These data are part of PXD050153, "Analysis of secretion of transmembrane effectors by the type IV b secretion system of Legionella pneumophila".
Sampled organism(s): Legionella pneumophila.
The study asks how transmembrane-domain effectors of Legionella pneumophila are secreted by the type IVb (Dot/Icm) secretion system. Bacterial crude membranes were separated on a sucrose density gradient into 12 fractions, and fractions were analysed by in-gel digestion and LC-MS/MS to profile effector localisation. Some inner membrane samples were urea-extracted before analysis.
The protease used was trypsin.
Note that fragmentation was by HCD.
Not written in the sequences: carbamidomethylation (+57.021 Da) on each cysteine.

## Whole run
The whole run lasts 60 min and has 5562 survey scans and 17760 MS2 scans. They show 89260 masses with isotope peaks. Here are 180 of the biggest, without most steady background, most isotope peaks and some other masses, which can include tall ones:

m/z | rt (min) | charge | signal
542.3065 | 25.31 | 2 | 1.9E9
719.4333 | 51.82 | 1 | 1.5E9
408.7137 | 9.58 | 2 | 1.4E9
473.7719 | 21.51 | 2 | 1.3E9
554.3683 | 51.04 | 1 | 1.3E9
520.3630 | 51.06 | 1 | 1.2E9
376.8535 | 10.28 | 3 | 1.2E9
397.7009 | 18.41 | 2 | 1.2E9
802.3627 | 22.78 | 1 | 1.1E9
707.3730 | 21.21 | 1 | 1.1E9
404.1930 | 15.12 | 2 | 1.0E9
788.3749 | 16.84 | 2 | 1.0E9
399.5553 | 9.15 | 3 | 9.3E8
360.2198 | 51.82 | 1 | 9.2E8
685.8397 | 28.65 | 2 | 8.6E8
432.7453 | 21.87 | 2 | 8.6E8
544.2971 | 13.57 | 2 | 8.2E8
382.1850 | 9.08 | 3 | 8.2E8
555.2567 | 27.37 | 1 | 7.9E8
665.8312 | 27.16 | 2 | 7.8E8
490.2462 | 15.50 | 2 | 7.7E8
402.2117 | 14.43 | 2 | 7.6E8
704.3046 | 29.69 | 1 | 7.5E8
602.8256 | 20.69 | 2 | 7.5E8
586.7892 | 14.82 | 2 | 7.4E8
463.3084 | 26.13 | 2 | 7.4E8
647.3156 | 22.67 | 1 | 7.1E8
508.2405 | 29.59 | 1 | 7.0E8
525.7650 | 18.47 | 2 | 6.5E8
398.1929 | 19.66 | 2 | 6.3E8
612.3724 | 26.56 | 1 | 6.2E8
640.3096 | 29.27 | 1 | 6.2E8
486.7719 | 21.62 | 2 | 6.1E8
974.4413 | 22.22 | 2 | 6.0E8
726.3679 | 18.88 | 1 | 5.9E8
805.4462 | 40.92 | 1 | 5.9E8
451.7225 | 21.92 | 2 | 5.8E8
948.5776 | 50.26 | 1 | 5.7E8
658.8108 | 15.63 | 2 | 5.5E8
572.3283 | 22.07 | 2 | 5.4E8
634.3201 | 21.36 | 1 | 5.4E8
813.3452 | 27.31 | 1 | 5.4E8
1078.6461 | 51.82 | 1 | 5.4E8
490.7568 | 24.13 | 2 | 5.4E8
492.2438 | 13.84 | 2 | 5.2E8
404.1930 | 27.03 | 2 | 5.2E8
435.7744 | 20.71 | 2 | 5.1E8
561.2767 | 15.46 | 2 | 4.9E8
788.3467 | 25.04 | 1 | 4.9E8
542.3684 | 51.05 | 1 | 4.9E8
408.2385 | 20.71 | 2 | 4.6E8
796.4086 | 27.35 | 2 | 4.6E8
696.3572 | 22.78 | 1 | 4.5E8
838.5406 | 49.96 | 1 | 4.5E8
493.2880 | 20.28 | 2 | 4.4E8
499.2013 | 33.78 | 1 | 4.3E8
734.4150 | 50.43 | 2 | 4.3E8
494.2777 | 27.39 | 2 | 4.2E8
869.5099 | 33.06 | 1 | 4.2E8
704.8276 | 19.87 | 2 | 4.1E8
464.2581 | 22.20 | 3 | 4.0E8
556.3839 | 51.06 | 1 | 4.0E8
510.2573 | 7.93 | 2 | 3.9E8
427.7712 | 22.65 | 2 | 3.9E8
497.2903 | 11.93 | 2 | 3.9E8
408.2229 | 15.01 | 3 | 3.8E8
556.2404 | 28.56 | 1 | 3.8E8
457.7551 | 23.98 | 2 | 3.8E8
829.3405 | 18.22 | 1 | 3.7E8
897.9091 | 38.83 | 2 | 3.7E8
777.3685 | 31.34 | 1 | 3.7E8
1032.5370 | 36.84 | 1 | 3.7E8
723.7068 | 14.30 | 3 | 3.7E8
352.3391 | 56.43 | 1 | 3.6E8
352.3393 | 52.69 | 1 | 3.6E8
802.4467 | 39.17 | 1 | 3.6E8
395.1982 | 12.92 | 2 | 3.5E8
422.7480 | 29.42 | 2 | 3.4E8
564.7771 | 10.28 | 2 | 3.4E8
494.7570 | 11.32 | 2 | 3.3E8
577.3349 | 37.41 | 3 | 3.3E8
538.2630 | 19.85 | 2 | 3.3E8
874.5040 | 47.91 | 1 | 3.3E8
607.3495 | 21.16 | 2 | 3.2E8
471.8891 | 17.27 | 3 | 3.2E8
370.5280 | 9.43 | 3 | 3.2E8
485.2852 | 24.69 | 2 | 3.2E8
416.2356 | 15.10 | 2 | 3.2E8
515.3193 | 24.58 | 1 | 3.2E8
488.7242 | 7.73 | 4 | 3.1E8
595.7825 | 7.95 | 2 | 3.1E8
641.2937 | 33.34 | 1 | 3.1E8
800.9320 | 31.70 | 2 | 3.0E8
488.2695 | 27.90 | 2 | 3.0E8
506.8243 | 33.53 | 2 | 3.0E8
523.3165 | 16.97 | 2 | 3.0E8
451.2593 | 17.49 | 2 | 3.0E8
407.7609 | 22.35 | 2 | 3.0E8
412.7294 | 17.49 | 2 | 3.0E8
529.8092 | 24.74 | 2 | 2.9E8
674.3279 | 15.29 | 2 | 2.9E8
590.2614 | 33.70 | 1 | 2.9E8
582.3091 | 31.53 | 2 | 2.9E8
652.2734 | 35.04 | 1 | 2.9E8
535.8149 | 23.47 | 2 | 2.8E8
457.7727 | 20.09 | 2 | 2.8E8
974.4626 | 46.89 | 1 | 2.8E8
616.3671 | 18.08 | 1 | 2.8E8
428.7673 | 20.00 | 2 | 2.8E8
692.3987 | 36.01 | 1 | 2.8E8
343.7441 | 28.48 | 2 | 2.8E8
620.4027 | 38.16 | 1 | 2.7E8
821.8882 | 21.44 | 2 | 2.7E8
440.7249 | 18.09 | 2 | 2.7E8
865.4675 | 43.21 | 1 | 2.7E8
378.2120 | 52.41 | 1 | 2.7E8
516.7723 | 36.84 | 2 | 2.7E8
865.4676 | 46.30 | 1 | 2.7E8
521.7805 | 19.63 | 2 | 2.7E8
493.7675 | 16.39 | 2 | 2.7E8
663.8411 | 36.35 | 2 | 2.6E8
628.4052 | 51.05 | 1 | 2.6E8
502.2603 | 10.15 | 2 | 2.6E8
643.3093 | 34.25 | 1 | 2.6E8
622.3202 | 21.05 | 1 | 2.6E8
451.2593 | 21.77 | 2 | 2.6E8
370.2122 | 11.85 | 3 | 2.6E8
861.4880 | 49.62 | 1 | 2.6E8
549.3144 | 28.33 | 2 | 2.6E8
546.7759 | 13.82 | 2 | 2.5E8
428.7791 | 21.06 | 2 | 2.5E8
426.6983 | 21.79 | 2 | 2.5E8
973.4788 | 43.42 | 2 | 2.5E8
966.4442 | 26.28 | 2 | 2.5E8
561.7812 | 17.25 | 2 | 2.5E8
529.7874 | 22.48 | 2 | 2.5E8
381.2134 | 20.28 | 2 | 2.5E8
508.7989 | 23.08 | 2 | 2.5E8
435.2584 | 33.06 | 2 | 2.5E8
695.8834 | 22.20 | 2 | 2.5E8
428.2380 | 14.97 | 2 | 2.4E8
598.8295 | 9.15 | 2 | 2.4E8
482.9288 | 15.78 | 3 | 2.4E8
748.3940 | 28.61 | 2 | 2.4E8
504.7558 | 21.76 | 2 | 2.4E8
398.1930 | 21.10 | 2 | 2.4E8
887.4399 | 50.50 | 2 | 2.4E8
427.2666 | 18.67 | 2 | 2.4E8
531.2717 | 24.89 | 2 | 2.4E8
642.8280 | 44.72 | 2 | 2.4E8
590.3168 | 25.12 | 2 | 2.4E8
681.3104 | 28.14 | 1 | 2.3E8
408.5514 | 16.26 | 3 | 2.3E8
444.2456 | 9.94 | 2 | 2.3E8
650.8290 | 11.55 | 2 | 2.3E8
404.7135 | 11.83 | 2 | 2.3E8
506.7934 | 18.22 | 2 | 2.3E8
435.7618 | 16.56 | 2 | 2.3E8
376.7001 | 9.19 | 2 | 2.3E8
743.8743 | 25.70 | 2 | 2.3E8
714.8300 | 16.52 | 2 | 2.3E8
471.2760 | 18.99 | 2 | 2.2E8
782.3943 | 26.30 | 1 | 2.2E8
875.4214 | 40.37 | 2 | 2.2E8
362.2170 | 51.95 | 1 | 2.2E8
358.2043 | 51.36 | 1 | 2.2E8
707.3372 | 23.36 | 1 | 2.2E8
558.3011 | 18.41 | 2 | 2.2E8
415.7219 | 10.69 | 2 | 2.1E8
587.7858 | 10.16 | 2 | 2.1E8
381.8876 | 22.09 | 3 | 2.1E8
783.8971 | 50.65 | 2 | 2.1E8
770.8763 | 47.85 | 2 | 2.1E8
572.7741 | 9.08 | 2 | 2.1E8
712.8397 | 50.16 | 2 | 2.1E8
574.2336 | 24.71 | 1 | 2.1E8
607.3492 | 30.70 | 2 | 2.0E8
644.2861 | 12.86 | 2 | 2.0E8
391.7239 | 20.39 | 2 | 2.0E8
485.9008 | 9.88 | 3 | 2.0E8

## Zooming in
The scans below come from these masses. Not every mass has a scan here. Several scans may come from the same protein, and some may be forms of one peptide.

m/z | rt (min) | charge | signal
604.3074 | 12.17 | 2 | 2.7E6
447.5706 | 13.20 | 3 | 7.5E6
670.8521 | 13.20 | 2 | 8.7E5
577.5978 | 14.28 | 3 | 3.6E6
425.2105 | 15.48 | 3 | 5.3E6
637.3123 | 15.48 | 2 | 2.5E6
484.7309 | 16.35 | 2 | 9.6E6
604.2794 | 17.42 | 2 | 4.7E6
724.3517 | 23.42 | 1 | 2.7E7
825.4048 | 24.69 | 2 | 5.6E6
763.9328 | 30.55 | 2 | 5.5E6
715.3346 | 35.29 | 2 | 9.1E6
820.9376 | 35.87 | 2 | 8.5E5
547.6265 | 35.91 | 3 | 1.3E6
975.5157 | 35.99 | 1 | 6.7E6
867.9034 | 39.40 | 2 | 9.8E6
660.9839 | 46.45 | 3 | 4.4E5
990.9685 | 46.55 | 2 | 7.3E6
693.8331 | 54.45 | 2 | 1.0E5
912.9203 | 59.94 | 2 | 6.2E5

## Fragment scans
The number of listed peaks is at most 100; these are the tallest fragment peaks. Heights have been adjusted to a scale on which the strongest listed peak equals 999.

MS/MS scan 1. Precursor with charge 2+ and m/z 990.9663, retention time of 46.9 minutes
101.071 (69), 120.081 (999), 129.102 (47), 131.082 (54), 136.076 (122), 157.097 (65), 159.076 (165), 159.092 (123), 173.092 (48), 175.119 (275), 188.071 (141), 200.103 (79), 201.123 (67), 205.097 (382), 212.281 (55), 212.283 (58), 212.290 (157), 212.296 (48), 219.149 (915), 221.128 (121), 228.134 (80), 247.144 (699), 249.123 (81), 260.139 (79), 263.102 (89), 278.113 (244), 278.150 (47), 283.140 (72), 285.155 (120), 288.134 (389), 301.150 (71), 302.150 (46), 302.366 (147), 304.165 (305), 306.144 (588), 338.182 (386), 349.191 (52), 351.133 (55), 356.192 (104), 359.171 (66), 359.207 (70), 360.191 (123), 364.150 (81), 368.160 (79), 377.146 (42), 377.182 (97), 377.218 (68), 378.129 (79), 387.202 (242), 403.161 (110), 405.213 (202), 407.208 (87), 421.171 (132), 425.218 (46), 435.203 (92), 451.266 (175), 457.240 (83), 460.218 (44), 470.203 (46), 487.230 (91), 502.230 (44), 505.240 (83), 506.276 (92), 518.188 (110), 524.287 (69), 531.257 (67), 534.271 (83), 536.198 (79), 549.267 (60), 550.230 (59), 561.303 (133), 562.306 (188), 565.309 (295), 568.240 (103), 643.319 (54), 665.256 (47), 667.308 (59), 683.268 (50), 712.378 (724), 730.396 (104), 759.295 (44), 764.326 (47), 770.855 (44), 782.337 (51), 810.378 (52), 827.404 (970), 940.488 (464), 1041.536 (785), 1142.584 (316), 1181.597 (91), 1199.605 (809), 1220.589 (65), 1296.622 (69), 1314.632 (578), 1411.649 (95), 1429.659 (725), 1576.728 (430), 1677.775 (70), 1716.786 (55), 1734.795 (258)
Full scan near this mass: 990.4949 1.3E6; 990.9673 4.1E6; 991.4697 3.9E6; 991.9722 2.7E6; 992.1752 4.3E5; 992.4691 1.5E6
Ranking:
  VFGTFDDGTTIDFNIYR, 90%
Source protein: VirK protein (C3928_04335, A0A0C9PG21)
Assignments:
- immonium F, 120.081
- y6, 827.404
- a2, 219.149
- y10, 1199.605
- y8, 1041.536
- y12, 1429.659
- y5, 712.378
- b2, 247.144
- internal FGT, 306.144
- y11, 1314.632
- y7, 940.488
- y13, 1576.728
- internal FGT-H2O, 288.134
- y2, 338.182
- internal FG, 205.097
- y9, 1142.584
- b3, 304.165
- y4, 565.309
- y1, 175.119
- y15, 1734.795
- b4-H2O, 387.202
- b4, 405.213
- y3, 451.266
- internal GT, 159.076
- internal GTFD, 421.171
- immonium Y, 136.076
- internal TF-CO, 221.128
- y12-H2O, 1411.649
- y10-H2O, 1181.597
- internal FD, 263.102
- b5-H2O, 534.271
- internal TFD, 364.150
- internal TF, 249.123
- internal NI, 228.134
- internal FDD, 378.129
- y14, 1677.775
- y11-H2O, 1296.622
- a4, 377.218
- b6, 667.308
- y15-H2O, 1716.786
- internal GT-CO, 131.082
- y6-NH3, 810.378
- b7, 782.337
- b7-H2O, 764.326
- internal DFN, 377.146

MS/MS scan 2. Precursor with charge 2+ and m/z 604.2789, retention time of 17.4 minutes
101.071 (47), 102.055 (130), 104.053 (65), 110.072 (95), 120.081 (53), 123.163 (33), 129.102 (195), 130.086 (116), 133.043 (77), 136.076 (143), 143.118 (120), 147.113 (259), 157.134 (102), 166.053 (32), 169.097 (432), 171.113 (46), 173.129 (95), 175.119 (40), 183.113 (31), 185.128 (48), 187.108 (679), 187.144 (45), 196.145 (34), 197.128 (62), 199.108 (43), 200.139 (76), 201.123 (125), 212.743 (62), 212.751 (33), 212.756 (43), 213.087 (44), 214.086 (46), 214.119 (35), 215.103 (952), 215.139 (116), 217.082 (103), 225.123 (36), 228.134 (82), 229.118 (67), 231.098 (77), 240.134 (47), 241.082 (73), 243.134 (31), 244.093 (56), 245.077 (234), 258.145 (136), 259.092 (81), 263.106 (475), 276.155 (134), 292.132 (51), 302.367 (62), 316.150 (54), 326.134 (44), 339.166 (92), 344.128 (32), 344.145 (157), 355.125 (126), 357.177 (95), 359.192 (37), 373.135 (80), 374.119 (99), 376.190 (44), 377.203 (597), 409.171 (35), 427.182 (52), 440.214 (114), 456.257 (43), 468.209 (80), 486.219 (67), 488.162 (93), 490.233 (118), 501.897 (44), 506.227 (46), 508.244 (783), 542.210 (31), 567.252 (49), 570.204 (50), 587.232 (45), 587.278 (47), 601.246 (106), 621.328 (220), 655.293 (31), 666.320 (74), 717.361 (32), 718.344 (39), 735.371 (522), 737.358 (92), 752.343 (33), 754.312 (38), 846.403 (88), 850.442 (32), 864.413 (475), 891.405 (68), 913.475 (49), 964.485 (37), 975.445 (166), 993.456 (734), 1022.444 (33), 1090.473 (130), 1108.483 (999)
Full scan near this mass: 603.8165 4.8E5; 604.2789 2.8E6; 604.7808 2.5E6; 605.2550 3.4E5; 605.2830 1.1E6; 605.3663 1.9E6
Ranking:
  VDEENIMTEK, 99%
Source protein: Lpg1803 family Dot/Icm T4SS effector (JBJ86_07930, A0A133X5K9)
Assignments:
- y9, 1108.483
- b2, 215.103
- y4, 508.244
- y8, 993.456
- a2, 187.108
- y3, 377.203
- y6, 735.371
- y7, 864.413
- y1, 147.113
- internal DE, 245.077
- y5, 621.328
- y1-H2O, 129.102
- y8-H2O, 975.445
- b3, 344.145
- y2-H2O, 258.145
- y2, 276.155
- y9-H2O, 1090.473
- immonium E, 102.055
- internal EEN-H2O, 355.125
- y4-H2O, 490.233
- y1-NH3, 130.086
- internal DE-CO, 217.082
- internal DEE, 374.119
- internal ENI, 357.177
- internal DEEN, 488.162
- internal ENI-H2O, 339.166
- y7-H2O, 846.403
- internal NI, 228.134
- internal EE, 259.092
- internal EEN, 373.135
- internal TE, 231.098
- internal NI-CO, 200.139
- internal EE-H2O, 241.082
- internal EENI, 486.219
- immonium M, 104.053
- internal EN, 244.093
- a3, 316.150
- b5-NH3, 570.204
- b5, 587.232
- internal TE-H2O, 213.087
- b3-H2O, 326.134
- y6-NH3, 718.344
- y3-H2O, 359.192
- y6-H2O, 717.361

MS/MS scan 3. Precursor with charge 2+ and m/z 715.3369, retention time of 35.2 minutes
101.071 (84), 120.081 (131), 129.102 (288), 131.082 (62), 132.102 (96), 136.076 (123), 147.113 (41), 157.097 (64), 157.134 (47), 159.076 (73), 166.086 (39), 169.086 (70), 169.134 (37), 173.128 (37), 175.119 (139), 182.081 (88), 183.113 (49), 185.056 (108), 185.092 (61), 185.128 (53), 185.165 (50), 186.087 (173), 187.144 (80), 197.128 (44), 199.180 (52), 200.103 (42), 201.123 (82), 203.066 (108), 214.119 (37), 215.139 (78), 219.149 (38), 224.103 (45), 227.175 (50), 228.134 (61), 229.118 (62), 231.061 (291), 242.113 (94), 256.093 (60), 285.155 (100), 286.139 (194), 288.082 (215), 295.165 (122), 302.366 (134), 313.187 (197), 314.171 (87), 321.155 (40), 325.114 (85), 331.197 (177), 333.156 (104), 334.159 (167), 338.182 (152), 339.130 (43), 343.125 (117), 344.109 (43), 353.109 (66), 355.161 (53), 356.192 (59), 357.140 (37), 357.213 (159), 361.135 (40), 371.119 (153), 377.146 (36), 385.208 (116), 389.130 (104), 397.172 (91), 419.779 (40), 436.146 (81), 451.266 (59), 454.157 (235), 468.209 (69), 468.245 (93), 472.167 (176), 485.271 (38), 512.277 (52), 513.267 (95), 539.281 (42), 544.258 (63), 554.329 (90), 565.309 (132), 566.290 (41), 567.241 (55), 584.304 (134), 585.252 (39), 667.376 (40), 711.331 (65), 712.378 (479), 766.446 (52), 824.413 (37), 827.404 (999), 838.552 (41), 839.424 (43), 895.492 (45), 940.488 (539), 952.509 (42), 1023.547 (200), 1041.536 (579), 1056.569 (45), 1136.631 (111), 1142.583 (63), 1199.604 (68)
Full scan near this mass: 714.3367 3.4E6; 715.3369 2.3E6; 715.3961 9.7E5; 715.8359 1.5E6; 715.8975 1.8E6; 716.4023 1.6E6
Relative to scan 1, the neutral mass is about 551.26 Da lighter. The peaks in common include scan 1's y3, y4, y5, y6, y7, y8, y9 and y10.
Ranking:
  DDGTTIDFNIYR, 99%
Source protein: VirK protein (C3928_04335, A0A0C9PG21)
Assignments:
- y6, 827.404
- y8, 1041.536
- y7, 940.488
- y5, 712.378
- b2, 231.061
- b3, 288.082
- b5-H2O, 472.167
- b4-H2O, 371.119
- y2, 338.182
- y1, 175.119
- y4, 565.309
- immonium F, 120.081
- immonium Y, 136.076
- a2, 203.066
- b4, 389.130
- internal ID-CO, 201.123
- internal TI-CO, 187.144
- internal TI, 215.139
- internal GT, 159.076
- y10, 1199.604
- y9, 1142.583
- internal ID, 229.118
- internal GT-CO, 131.082
- internal NI, 228.134
- y3, 451.266
- internal TI-H2O, 197.128
- a4, 361.135
- y2-NH3, 321.155
- b6-H2O, 585.252
- internal DFN, 377.146

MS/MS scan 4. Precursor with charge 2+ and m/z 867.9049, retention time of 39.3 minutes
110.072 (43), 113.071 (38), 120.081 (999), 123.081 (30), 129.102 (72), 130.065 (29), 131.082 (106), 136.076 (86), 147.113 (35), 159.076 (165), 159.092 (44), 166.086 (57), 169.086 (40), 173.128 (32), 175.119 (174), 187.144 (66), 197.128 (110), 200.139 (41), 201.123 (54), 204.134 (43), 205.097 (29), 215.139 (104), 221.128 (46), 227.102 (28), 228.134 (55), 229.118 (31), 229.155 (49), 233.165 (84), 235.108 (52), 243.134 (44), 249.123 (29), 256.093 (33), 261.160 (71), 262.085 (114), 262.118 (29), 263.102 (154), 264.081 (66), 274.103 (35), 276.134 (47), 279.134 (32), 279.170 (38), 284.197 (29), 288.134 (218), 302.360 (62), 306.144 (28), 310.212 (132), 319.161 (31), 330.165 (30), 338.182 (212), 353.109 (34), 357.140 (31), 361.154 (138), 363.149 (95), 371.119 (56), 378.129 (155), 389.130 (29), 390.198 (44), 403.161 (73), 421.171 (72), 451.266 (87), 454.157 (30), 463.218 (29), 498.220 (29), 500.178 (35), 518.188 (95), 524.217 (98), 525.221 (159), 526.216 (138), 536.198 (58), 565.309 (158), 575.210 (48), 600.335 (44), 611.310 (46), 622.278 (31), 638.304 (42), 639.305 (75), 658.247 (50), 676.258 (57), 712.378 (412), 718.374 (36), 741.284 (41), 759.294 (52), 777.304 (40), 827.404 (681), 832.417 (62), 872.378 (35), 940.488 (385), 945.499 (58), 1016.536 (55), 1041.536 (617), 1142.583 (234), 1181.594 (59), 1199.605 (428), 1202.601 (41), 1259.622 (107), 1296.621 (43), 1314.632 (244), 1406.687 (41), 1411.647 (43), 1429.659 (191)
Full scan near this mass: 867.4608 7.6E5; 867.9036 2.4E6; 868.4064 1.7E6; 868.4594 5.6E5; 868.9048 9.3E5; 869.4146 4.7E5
Relative to scan 1, this peptide measures about 246.12 Da lighter. The peaks in common include scan 1's y5, y6, y7, y8, y9, y10, y11 and y12.
Ranking:
  GTFDDGTTIDFNIYR, 99%
Source protein: VirK protein (C3928_04335, A0A0C9PG21)
Assignments:
- immonium F, 120.081
- y6, 827.404
- y8, 1041.536
- y10, 1199.605
- y5, 712.378
- y7, 940.488
- y11, 1314.632
- y9, 1142.583
- b3-H2O, 288.134
- y2, 338.182
- y12, 1429.659
- y1, 175.119
- b2, 159.076
- y4, 565.309
- internal FDD, 378.129
- internal FD, 263.102
- internal TI-H2O, 197.128
- a2, 131.082
- internal TI, 215.139
- b5-H2O, 518.188
- y3, 451.266
- immonium Y, 136.076
- b4-H2O, 403.161
- b4, 421.171
- internal TI-CO, 187.144
- y10-H2O, 1181.594
- b5, 536.198
- b7-H2O, 676.258
- internal NI, 228.134
- internal ID-CO, 201.123
- internal FD-CO, 235.108
- b6-H2O, 575.210
- internal TF-CO, 221.128
- y11-H2O, 1296.621
- y12-H2O, 1411.647
- internal NI-CO, 200.139
- b8-H2O, 777.304
- internal DGT, 274.103
- internal DGT-H2O, 256.093
- internal ID, 229.118
- internal TID, 330.165
- internal TF, 249.123
- internal FN, 262.118
- internal DDGT, 389.130
- b3, 306.144

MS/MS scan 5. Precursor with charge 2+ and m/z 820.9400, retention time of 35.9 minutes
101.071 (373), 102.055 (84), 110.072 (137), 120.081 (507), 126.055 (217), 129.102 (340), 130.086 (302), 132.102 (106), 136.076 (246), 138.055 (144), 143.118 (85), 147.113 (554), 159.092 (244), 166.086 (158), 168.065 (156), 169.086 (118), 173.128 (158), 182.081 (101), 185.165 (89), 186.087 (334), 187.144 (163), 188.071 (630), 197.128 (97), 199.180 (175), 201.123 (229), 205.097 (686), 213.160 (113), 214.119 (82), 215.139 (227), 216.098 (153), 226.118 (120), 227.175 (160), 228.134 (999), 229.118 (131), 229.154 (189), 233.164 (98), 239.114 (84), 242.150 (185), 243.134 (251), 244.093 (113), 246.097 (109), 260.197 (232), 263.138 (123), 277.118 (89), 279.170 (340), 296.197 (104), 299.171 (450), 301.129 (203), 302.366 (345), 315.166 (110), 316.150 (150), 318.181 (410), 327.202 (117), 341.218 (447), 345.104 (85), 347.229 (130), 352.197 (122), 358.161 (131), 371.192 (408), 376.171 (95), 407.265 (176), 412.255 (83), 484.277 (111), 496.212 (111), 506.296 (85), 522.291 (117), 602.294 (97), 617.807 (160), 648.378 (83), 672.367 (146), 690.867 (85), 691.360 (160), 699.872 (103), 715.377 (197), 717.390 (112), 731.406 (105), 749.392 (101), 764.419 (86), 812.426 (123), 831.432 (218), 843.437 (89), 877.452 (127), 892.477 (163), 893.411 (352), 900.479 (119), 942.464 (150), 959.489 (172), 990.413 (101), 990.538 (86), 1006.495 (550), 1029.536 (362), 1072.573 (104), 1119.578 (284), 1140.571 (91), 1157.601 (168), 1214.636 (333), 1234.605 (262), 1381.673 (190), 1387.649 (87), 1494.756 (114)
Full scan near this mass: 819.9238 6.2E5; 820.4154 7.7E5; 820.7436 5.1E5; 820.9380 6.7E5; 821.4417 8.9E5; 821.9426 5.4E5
Ranking:
  LEQLQHQLEDFIK, 99%
Source protein: Ubiquinone biosynthesis accessory factor UbiK (ubiK, A0AAP3HCS1)
Assignments:
- y1, 147.113
- immonium F, 120.081
- b3, 371.192
- immonium Q, 101.071
- y8, 1029.536
- y1-H2O, 129.102
- y1-NH3, 130.086
- b9, 1119.578
- b10, 1234.605
- b2, 243.134
- y2, 260.197
- a2, 215.139
- b11, 1381.673
- y3, 407.265
- y9, 1157.601
- y7, 892.477
- b10 2+, 617.807
- y11-NH3 2+, 691.360
- immonium H, 110.072
- internal LED, 358.161
- b7, 877.452
- p-NH3 2+, 812.426
- y4, 522.291
- b12, 1494.756
- b4, 484.277
- y11 2+, 699.872
- b6, 749.392
- y9-NH3, 1140.571
- b8, 990.538
- y6, 764.419
- y11-H2O 2+, 690.867
- immonium E, 102.055

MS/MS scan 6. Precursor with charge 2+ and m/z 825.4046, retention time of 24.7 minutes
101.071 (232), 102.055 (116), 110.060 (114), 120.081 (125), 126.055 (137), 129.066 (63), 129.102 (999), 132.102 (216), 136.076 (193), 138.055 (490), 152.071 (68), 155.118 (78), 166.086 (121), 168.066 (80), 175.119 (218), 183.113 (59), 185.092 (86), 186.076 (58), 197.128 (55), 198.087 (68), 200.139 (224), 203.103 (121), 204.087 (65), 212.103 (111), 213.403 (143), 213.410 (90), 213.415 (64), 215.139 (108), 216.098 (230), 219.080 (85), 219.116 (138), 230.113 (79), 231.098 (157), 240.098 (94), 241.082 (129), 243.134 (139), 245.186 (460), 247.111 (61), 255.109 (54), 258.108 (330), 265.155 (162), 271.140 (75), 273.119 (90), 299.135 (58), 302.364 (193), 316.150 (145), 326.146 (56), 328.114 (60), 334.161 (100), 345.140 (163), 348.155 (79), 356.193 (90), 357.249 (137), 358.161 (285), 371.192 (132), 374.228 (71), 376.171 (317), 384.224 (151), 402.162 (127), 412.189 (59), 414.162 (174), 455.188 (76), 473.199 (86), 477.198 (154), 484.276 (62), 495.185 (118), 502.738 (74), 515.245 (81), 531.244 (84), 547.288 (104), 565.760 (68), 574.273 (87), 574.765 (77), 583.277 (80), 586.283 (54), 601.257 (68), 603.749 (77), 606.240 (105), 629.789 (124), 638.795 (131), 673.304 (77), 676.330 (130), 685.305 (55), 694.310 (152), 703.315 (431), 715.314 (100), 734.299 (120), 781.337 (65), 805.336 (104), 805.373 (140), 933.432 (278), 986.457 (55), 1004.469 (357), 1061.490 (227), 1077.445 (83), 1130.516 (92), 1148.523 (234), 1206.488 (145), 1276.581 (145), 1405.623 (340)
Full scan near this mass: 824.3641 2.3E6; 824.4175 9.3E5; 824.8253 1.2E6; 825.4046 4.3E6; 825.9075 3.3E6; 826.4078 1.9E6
Ranking: no reliable match

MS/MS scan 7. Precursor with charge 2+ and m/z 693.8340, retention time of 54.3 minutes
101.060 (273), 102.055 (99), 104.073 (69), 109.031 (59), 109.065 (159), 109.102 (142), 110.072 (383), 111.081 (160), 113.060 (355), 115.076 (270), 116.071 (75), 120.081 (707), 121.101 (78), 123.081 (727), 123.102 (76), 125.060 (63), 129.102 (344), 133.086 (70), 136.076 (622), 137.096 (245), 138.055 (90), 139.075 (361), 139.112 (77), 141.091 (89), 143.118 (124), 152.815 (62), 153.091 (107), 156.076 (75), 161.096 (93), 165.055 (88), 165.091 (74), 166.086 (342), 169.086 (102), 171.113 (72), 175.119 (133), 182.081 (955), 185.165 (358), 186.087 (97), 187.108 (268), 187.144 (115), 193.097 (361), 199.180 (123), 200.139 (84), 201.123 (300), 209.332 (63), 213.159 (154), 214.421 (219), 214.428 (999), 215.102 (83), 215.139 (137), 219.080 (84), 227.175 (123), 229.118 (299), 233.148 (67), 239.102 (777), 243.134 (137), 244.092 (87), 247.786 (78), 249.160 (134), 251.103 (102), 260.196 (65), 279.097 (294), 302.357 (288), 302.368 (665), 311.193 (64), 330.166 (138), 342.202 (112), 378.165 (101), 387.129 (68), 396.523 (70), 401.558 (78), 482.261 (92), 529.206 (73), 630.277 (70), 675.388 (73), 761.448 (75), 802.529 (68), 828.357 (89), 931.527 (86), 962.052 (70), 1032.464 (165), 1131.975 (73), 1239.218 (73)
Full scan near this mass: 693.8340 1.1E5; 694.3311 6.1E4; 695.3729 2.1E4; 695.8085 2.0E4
Ranking: not identified

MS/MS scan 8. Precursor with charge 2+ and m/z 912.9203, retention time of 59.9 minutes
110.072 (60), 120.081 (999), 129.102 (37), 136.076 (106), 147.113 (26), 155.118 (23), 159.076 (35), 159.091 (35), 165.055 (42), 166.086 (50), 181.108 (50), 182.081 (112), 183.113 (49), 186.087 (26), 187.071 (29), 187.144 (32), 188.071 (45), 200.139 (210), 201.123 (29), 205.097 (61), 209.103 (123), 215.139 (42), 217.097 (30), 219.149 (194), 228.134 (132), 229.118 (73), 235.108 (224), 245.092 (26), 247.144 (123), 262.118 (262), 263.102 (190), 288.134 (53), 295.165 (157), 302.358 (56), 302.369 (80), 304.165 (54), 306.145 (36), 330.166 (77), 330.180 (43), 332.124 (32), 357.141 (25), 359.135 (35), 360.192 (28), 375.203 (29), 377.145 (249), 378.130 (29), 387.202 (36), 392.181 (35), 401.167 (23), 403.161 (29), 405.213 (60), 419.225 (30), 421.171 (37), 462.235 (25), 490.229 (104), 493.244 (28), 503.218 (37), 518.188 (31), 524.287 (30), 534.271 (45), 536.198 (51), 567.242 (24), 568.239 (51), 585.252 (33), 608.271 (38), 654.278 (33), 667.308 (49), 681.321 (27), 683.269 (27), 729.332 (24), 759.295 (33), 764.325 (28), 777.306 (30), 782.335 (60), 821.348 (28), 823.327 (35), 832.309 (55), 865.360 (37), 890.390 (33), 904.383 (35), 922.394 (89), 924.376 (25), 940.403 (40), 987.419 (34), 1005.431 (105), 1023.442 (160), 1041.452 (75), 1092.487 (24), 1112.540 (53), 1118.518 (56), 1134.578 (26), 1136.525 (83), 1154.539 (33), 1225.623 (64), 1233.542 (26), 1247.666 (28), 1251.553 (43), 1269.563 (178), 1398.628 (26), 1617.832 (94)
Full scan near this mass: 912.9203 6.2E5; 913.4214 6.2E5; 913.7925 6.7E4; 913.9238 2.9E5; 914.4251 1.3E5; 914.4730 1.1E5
Relative to scan 1, this peptide measures about 156.09 Da lighter. Recurring here: scan 1's b2, b3, b4, b6 and b7.
Ranking:
  VFGTFDDGTTIDFNIY, 99%
Source protein: VirK protein (C3928_04335, A0A0C9PG21)
Assignments:
- immonium F, 120.081
- internal FN, 262.118
- internal DFN, 377.145
- internal FD-CO, 235.108
- internal NI-CO, 200.139
- a2, 219.149
- internal FD, 263.102
- b12, 1269.563
- b10-H2O, 1023.442
- y2, 295.165
- internal NI, 228.134
- b2, 247.144
- y1, 182.081
- immonium Y, 136.076
- internal IDFN, 490.229
- b9-H2O, 922.394
- b11-H2O, 1136.525
- internal TID, 330.166
- b10, 1041.452
- internal ID, 229.118
- internal FG, 205.097
- b7, 782.335
- b4, 405.213
- b3, 304.165
- internal FGT-H2O, 288.134
- b6, 667.308
- b5-H2O, 534.271
- b12-H2O, 1251.553
- internal TI, 215.139
- b9, 940.403
- internal GTFD, 421.171
- internal FGT, 306.145
- b4-H2O, 387.202
- internal GT, 159.076
- y3-NH3, 392.181
- b11, 1154.539
- y5-NH3, 654.278
- internal TI-CO, 187.144
- internal FNI, 375.203
- internal ID-CO, 201.123
- internal FDD, 378.130
- b7-H2O, 764.325
- b8-H2O, 821.348
- b13-H2O, 1398.628

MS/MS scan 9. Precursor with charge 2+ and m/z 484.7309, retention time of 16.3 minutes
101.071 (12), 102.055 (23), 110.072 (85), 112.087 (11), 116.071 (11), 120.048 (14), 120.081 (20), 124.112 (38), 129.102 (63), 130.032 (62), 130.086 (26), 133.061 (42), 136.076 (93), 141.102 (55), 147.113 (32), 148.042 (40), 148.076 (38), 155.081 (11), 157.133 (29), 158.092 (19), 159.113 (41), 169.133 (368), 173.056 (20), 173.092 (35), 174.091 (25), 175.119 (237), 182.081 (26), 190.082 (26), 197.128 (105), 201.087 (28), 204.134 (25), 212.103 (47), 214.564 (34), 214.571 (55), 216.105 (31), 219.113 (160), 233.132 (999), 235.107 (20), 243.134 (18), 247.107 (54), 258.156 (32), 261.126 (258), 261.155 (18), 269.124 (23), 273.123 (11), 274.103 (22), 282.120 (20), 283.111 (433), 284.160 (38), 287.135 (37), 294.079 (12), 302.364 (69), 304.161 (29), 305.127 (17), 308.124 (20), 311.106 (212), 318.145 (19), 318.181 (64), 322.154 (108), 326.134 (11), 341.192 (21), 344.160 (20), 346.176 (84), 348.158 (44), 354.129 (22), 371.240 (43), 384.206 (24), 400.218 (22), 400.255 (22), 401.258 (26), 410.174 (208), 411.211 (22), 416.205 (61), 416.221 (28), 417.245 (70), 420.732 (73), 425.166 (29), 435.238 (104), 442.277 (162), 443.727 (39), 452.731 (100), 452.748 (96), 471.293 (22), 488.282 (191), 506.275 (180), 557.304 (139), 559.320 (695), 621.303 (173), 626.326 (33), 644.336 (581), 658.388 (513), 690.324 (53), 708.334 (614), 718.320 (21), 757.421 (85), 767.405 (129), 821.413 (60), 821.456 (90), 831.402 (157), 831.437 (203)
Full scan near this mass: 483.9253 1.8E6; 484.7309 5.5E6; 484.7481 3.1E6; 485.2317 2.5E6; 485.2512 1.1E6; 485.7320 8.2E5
Ranking:
  M[+15.9949]LSDALM[+15.9949]R, 99%
Source protein: DUF58 domain-containing protein (JBJ86_04010, A0AAN5PI40)
Assignments:
- a2, 233.132
- y6, 708.334
- y6-CH4SO, 644.336
- b2, 261.126
- y1, 175.119
- y4, 506.275
- y5, 621.303
- y4-CH4SO, 442.277
- y5-CH4SO, 557.304
- y2, 322.154
- b2-CH4SO, 197.128
- y3, 435.238
- p-CH4SO 2+, 452.731
- y7-CH4SO, 757.421
- y7, 821.413
- y6-H2O, 690.324
- b3, 348.158
- y3-CH4SO, 371.240
- b3-CH4SO, 284.160
- y2-CH4SO, 258.156
- internal SDA, 274.103
- y7 2+, 411.211
- y1-NH3, 158.092
- y2-NH3, 305.127
- a1, 120.048
- immonium R-NH3, 112.087
Likely co-fragmented peptide: M[+15.9949]YVAAIER/2 at m/z 484.75, with y2 304.161, b2 311.106, b3 410.174, y3 417.245, y4 488.282, y5 559.320, y6 658.388, y7 821.456

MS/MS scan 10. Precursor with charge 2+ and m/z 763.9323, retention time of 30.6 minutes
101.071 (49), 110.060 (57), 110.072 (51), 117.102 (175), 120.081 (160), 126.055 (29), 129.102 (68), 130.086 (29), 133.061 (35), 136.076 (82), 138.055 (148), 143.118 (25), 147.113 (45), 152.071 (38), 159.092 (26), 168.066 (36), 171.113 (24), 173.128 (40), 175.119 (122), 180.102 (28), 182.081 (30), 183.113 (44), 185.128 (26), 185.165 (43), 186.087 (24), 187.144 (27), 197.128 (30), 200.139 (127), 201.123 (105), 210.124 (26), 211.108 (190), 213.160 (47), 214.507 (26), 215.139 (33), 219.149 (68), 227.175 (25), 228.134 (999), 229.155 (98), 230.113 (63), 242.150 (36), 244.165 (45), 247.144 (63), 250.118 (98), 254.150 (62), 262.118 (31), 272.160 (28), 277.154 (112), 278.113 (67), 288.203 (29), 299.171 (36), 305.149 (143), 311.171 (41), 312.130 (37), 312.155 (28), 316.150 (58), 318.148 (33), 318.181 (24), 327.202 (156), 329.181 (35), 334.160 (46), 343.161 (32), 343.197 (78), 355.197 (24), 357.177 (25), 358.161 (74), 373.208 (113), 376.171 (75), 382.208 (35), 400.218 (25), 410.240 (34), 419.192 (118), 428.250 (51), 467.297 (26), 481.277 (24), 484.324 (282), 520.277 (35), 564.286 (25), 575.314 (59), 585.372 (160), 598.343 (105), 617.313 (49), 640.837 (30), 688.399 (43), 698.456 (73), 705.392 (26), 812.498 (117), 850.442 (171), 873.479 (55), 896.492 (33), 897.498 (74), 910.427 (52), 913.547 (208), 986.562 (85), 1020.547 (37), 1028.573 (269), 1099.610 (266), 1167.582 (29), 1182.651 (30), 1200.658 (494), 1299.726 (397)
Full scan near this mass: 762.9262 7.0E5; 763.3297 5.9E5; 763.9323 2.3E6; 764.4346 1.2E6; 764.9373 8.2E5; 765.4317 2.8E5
Ranking:
  VQVTADTNLTPLVR, 99%
Source protein: DUF58 domain-containing protein (JBJ86_04010, A0AAN5PI40)
Assignments:
- b2, 228.134
- y11, 1200.658
- y12, 1299.726
- y4, 484.324
- y9, 1028.573
- y10, 1099.610
- y8, 913.547
- b2-NH3, 211.108
- y5, 585.372
- b3, 327.202
- a2, 200.139
- y1, 175.119
- y7, 812.498
- internal VT, 201.123
- y6, 698.456
- internal VTA-H2O, 254.150
- b4, 428.250
- immonium Q, 101.071
- internal LV, 213.160
- internal VT-H2O, 183.113
- internal LV-CO, 185.165
- internal QVT-H2O, 311.171
- internal VT-CO, 173.128
- internal QVT, 329.181
- b4-H2O, 410.240
- internal LT, 215.139
- y11-H2O, 1182.651
- internal LT-H2O, 197.128
- internal VTA, 272.160
- internal LT-CO, 187.144
- b2-H2O, 210.124
- y13-H2O 2+, 705.392
- y4-NH3, 467.297
- internal QVTA, 400.218
- b5-H2O, 481.277

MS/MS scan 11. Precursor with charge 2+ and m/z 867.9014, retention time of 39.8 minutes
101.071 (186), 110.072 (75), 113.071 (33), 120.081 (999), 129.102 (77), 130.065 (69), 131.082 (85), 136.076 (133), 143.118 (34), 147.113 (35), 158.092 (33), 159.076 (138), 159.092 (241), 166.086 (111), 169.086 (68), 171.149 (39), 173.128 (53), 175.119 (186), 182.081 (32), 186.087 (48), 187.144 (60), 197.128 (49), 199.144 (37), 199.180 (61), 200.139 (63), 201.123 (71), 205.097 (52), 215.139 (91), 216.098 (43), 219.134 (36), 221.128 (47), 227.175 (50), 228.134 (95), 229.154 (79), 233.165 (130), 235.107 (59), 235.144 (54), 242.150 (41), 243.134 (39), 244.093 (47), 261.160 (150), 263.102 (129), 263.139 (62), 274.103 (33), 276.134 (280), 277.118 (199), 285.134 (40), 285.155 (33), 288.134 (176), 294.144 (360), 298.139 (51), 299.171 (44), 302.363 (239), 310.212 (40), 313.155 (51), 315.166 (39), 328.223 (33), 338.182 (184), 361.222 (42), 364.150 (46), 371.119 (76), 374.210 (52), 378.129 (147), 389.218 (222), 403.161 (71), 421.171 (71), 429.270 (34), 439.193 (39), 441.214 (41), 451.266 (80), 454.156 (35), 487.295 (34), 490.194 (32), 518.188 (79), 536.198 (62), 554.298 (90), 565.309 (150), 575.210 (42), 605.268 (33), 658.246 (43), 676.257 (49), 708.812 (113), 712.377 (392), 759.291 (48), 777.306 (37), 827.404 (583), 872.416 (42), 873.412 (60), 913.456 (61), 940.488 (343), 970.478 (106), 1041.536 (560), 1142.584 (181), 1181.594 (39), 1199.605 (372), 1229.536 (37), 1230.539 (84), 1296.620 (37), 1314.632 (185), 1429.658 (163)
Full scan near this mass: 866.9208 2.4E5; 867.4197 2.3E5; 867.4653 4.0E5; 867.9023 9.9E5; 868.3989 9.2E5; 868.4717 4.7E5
Same precursor as scan 4. Recurring here: that scan's y5, y6, y7, y8, y9, y10, y11 and y12.
Ranking:
  GTFDDGTTIDFNIYR, 99%
Source protein: VirK protein (C3928_04335, A0A0C9PG21)
Assignments:
- immonium F, 120.081
- y6, 827.404
- y8, 1041.536
- y5, 712.377
- y10, 1199.605
- y7, 940.488
- y1, 175.119
- y11, 1314.632
- y2, 338.182
- y9, 1142.584
- b3-H2O, 288.134
- y12, 1429.658
- y4, 565.309
- internal FDD, 378.129
- b2, 159.076
- immonium Y, 136.076
- internal FD, 263.102
- internal NI, 228.134
- internal TI, 215.139
- a2, 131.082
- y3, 451.266
- b5-H2O, 518.188
- b4-H2O, 403.161
- b4, 421.171
- internal NI-CO, 200.139
- b5, 536.198
- internal TI-CO, 187.144
- internal FD-CO, 235.107
- internal TI-H2O, 197.128
- b7-H2O, 676.257
- internal TFD, 364.150
- b6-H2O, 575.210
- y10-H2O, 1181.594
- b8-H2O, 777.306
- y11-H2O, 1296.620
- internal DGT, 274.103
- y1-NH3, 158.092

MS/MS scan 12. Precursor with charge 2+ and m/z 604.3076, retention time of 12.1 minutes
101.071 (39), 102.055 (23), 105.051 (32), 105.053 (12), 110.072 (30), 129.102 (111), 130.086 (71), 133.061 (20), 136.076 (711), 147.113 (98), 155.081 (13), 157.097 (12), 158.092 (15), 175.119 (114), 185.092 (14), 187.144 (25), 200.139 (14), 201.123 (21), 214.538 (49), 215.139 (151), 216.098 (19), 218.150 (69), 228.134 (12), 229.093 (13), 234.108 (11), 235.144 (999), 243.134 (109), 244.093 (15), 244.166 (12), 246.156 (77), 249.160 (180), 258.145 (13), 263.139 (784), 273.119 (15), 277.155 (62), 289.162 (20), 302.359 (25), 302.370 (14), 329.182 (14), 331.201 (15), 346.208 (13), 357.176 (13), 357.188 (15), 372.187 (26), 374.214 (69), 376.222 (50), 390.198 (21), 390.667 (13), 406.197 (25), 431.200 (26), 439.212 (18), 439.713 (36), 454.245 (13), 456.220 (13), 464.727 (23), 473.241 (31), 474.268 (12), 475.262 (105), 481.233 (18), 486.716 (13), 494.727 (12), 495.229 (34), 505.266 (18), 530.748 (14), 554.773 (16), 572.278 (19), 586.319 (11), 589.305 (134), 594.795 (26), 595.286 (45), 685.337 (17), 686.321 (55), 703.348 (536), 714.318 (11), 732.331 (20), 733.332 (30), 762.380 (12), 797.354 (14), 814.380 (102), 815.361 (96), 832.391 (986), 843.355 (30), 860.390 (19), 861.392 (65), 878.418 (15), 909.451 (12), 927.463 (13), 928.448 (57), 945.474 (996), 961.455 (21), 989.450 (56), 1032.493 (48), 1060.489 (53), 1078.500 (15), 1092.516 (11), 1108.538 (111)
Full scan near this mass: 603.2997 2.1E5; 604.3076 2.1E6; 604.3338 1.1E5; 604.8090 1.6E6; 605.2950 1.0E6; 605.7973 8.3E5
Ranking:
  VYIENNTQAR, 99%
Source protein: Succinate--CoA ligase [ADP-forming] subunit alpha (sucD, A0A2S6F617)
Assignments:
- a2, 235.144
- y8, 945.474
- y7, 832.391
- b2, 263.139
- immonium Y, 136.076
- y6, 703.348
- internal YI-CO, 249.160
- internal IE-CO, 215.139
- y5, 589.305
- y1, 175.119
- y9, 1108.538
- internal IE, 243.134
- y4, 475.262
- y7-H2O, 814.380
- y7-NH3, 815.361
- y2, 246.156
- y3, 374.214
- internal YI, 277.155
- y8-NH3, 928.448
- y6-NH3, 686.321
- b3, 376.222
- immonium Q, 101.071
- y8 2+, 473.241
- internal YIE, 406.197
- y8-NH3 2+, 464.727
- immonium E, 102.055
- y5-NH3, 572.278
- internal NT, 216.098
- b4, 505.266
- y6-H2O, 685.337
- y9 2+, 554.773
- y3-NH3, 357.188
- internal EN, 244.093
- y1-NH3, 158.092
- y8-H2O, 927.463
- internal IEN, 357.176
- internal NN, 229.093

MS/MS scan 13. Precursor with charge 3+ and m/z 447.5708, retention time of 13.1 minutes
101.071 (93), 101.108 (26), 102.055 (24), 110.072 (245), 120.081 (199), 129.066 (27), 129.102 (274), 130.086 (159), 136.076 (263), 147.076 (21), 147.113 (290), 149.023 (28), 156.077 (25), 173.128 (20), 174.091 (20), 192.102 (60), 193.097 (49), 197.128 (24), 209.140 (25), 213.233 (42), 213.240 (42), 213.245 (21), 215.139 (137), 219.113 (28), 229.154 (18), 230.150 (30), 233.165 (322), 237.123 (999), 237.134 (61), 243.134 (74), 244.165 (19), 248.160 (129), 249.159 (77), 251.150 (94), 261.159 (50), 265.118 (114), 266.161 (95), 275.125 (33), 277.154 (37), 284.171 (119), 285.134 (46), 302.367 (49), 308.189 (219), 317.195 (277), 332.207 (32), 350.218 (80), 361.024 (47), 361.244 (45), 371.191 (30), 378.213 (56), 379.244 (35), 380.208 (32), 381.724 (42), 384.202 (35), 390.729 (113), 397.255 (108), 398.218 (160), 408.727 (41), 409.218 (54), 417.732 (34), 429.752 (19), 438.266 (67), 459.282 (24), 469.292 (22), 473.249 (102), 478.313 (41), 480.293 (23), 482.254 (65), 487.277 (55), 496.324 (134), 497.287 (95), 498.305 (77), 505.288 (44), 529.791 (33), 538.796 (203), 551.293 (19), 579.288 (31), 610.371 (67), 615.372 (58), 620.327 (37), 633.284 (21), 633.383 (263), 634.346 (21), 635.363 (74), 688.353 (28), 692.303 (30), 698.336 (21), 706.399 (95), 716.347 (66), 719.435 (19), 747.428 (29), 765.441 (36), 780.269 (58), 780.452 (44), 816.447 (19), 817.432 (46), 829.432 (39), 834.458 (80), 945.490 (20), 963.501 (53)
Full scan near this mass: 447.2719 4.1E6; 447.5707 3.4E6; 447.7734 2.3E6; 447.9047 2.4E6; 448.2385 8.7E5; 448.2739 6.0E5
Ranking:
  TYLEQAHHLTK, 99%
Source protein: Lysosomal dipeptide transporter MFSD1 (JBJ86_09005, A0AAN5Q397)
Assignments:
- a2, 237.123
- y1, 147.113
- y1-H2O, 129.102
- immonium Y, 136.076
- immonium H, 110.072
- y9 2+, 538.796
- y1-NH3, 130.086
- internal LT, 215.139
- y2, 248.160
- b2, 265.118
- y8-H2O 2+, 473.249
- y6, 706.399
- internal HL, 251.150
- immonium Q, 101.071
- y7, 834.458
- y4, 498.305
- internal YL-CO, 249.159
- y5, 635.363
- internal LE, 243.134
- y8 2+, 482.254
- y7-NH3 2+, 409.218
- y8, 963.501
- y7-NH3, 817.432
- y3, 361.244
- y7-H2O 2+, 408.727
- internal YL, 277.154
- y10 2+, 620.327
- y7 2+, 417.732
- internal HH, 275.125
- y9-H2O 2+, 529.791
- y2-H2O, 230.150
- internal LEQ, 371.191
- immonium K, 101.108
- immonium E, 102.055
- internal LT-H2O, 197.128
- y4-H2O, 480.293
- y8-H2O, 945.490
- y7-H2O, 816.447
Likely co-fragmented peptide: LFHVIHK/2 at m/z 447.27, with b2 261.159, y2 284.171, y3 397.255, b3 398.218, y4 496.324, b4 497.287, b5 610.371, y5 633.383, b6 747.428, y6 780.452

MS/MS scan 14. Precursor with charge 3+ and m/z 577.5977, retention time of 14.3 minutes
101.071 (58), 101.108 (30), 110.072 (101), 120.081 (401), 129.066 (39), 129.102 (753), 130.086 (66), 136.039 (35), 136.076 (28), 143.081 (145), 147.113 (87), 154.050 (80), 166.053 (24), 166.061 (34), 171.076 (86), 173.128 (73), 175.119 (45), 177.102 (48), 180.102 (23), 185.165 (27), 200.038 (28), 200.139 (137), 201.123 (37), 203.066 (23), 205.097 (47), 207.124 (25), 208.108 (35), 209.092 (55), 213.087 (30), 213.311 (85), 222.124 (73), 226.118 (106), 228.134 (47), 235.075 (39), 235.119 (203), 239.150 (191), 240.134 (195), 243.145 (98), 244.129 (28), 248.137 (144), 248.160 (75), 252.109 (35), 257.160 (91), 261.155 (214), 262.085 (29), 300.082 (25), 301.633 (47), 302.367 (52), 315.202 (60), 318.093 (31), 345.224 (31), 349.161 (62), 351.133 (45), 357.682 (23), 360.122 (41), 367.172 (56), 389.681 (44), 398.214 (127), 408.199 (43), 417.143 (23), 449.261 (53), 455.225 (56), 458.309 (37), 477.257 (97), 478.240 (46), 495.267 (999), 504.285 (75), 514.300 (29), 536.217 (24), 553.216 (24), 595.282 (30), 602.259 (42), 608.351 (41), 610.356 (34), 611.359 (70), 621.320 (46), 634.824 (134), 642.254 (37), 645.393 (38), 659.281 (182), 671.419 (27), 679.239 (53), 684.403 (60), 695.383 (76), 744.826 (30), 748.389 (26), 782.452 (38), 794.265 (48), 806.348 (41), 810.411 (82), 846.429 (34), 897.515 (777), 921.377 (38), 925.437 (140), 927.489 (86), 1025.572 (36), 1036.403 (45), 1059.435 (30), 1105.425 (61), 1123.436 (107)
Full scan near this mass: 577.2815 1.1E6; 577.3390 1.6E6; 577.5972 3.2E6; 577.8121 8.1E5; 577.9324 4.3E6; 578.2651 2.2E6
Ranking:
  KNPDM[+15.9949]GFDDSIPHNK, 99%
Source protein: Lpg1803 family Dot/Icm T4SS effector (JBJ86_07930, A0A133X5K9)
Assignments:
- y4, 495.267
- y1-H2O, 129.102
- immonium F, 120.081
- y2, 261.155
- b6, 659.281
- y4 2+, 248.137
- y8, 925.437
- y3, 398.214
- b10, 1123.436
- b2-NH3, 226.118
- immonium H, 110.072
- b2, 243.145
- y4-H2O, 477.257
- y1, 147.113
- y7, 810.411
- y6, 695.383
- y1-NH3, 130.086
- internal PHN, 349.161
- b10-H2O, 1105.425
- b4, 455.225
- internal PDM[+15.9949]GFD, 679.239
- b5 2+, 301.633
- y4-NH3, 478.240
- b9, 1036.403
- b5, 602.259
- b7, 806.348
- internal PDM[+15.9949], 360.122
- y5, 608.351
- b8, 921.377
- b6-NH3, 642.254
- internal DDS, 318.093
- y13 2+, 744.826
- b6-CH4SO, 595.282
- a1, 101.108
- b10-CH4SO, 1059.435
- y2-NH3, 244.129
- internal DDS-H2O, 300.082
- b10-H2O 2+, 553.216
- internal PDM[+15.9949]G, 417.143

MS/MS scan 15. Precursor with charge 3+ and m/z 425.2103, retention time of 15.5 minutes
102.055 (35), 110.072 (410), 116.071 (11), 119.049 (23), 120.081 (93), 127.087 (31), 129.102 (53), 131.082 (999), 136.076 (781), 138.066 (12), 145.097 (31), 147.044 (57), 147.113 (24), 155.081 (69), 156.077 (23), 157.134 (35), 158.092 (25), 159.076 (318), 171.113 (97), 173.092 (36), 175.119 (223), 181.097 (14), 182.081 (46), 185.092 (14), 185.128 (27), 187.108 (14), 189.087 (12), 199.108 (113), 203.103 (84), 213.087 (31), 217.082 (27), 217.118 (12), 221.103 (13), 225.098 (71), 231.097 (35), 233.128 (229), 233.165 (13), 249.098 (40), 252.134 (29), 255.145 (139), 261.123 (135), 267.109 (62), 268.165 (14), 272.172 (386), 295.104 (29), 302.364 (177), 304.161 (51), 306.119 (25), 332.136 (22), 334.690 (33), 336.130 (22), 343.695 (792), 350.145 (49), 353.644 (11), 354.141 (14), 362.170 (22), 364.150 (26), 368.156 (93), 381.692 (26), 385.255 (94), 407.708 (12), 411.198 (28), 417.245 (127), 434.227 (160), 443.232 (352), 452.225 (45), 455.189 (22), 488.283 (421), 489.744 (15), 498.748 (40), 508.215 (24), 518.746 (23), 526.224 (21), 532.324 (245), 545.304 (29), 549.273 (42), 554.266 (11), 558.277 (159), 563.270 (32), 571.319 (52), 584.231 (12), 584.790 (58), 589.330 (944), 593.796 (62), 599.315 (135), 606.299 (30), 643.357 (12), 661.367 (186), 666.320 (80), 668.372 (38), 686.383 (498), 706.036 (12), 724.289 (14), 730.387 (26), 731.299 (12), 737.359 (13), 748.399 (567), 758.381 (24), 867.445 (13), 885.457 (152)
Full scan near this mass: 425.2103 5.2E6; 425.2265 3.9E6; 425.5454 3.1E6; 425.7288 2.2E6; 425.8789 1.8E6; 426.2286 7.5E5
Ranking:
  SATEHSEFIPR, 99%
Source protein: DUF58 domain-containing protein (JBJ86_04010, A0AAN5PI40)
Assignments:
- a2, 131.082
- y6, 748.399
- immonium H, 110.072
- y2, 272.172
- y7 2+, 443.232
- b2, 159.076
- y4, 532.324
- y1, 175.119
- y5, 661.367
- y7-H2O 2+, 434.227
- y9 2+, 558.277
- y7, 885.457
- y2-NH3, 255.145
- y3, 385.255
- internal TEH, 368.156
- immonium F, 120.081
- internal TE-CO, 203.103
- internal HS, 225.098
- internal AT-H2O, 155.081
- internal EH, 267.109
- y10 2+, 593.796
- y10-H2O 2+, 584.790
- internal TEH-H2O, 350.145
- y9-H2O 2+, 549.273
- y8-H2O 2+, 498.748
- internal EH-H2O, 249.098
- internal AT, 173.092
- internal TE, 231.097
- immonium E, 102.055
- internal AT-CO, 145.097
- internal TE-H2O, 213.087
- internal SE, 217.082
- y6-H2O, 730.387
- internal SEF, 364.150
- y1-NH3, 158.092
- b5-H2O, 508.215
- internal EHS-H2O, 336.130
- internal TEHS, 455.189
- b5, 526.224
- internal EHS, 354.141
- b7-H2O, 724.289
- y7-H2O, 867.445
- y5-H2O, 643.357
- internal SE-CO, 189.087

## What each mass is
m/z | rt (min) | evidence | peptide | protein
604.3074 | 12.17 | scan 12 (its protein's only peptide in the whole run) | VYIENNTQAR | sucD (rests on one peptide)
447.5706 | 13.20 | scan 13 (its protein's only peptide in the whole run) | TYLEQAHHLTK | Lysosomal dipeptide transporter MFSD1 (A0AAN5Q397) (rests on one peptide)
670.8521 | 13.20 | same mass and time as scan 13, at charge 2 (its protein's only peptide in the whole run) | TYLEQAHHLTK | Lysosomal dipeptide transporter MFSD1 (A0AAN5Q397) (rests on one peptide)
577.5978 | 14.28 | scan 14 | KNPDM[+15.9949]GFDDSIPHNK | Lpg1803 family Dot/Icm T4SS effector (A0A133X5K9)
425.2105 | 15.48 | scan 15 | SATEHSEFIPR | DUF58 domain-containing protein (A0AAN5PI40)
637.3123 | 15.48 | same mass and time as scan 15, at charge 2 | SATEHSEFIPR | DUF58 domain-containing protein (A0AAN5PI40)
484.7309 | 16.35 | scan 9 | M[+15.9949]LSDALM[+15.9949]R | DUF58 domain-containing protein (A0AAN5PI40)
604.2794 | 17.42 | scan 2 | VDEENIMTEK | Lpg1803 family Dot/Icm T4SS effector (A0A133X5K9)
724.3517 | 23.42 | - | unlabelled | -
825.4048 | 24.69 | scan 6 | unlabelled | -
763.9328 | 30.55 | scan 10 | VQVTADTNLTPLVR | DUF58 domain-containing protein (A0AAN5PI40)
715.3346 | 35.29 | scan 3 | DDGTTIDFNIYR | VirK protein (A0A0C9PG21)
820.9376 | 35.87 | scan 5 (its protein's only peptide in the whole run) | LEQLQHQLEDFIK | ubiK (rests on one peptide)
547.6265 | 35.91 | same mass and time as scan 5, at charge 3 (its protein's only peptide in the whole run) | LEQLQHQLEDFIK | ubiK (rests on one peptide)
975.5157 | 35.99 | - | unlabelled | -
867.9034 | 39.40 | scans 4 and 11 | GTFDDGTTIDFNIYR | VirK protein (A0A0C9PG21)
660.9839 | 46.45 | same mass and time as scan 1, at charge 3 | VFGTFDDGTTIDFNIYR | VirK protein (A0A0C9PG21)
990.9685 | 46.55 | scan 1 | VFGTFDDGTTIDFNIYR | VirK protein (A0A0C9PG21)
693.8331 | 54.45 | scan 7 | unlabelled | -
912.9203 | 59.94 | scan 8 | VFGTFDDGTTIDFNIY | VirK protein (A0A0C9PG21)

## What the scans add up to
- Scans 1, 3, 4, 8 and 11: 4 peptides of VirK protein (C3928_04335, A0A0C9PG21). These scans cover residues 61-77 of its 134 residues.
- Scans 2 and 14: 2 peptides of Lpg1803 family Dot/Icm T4SS effector (JBJ86_07930, A0A133X5K9). These scans cover residues 159-173 and 257-266 of its 311 residues.
- Scans 9, 10 and 15: 3 peptides of DUF58 domain-containing protein (JBJ86_04010, A0AAN5PI40). These scans cover residues 133-143, 173-180 and 281-294 of its 303 residues.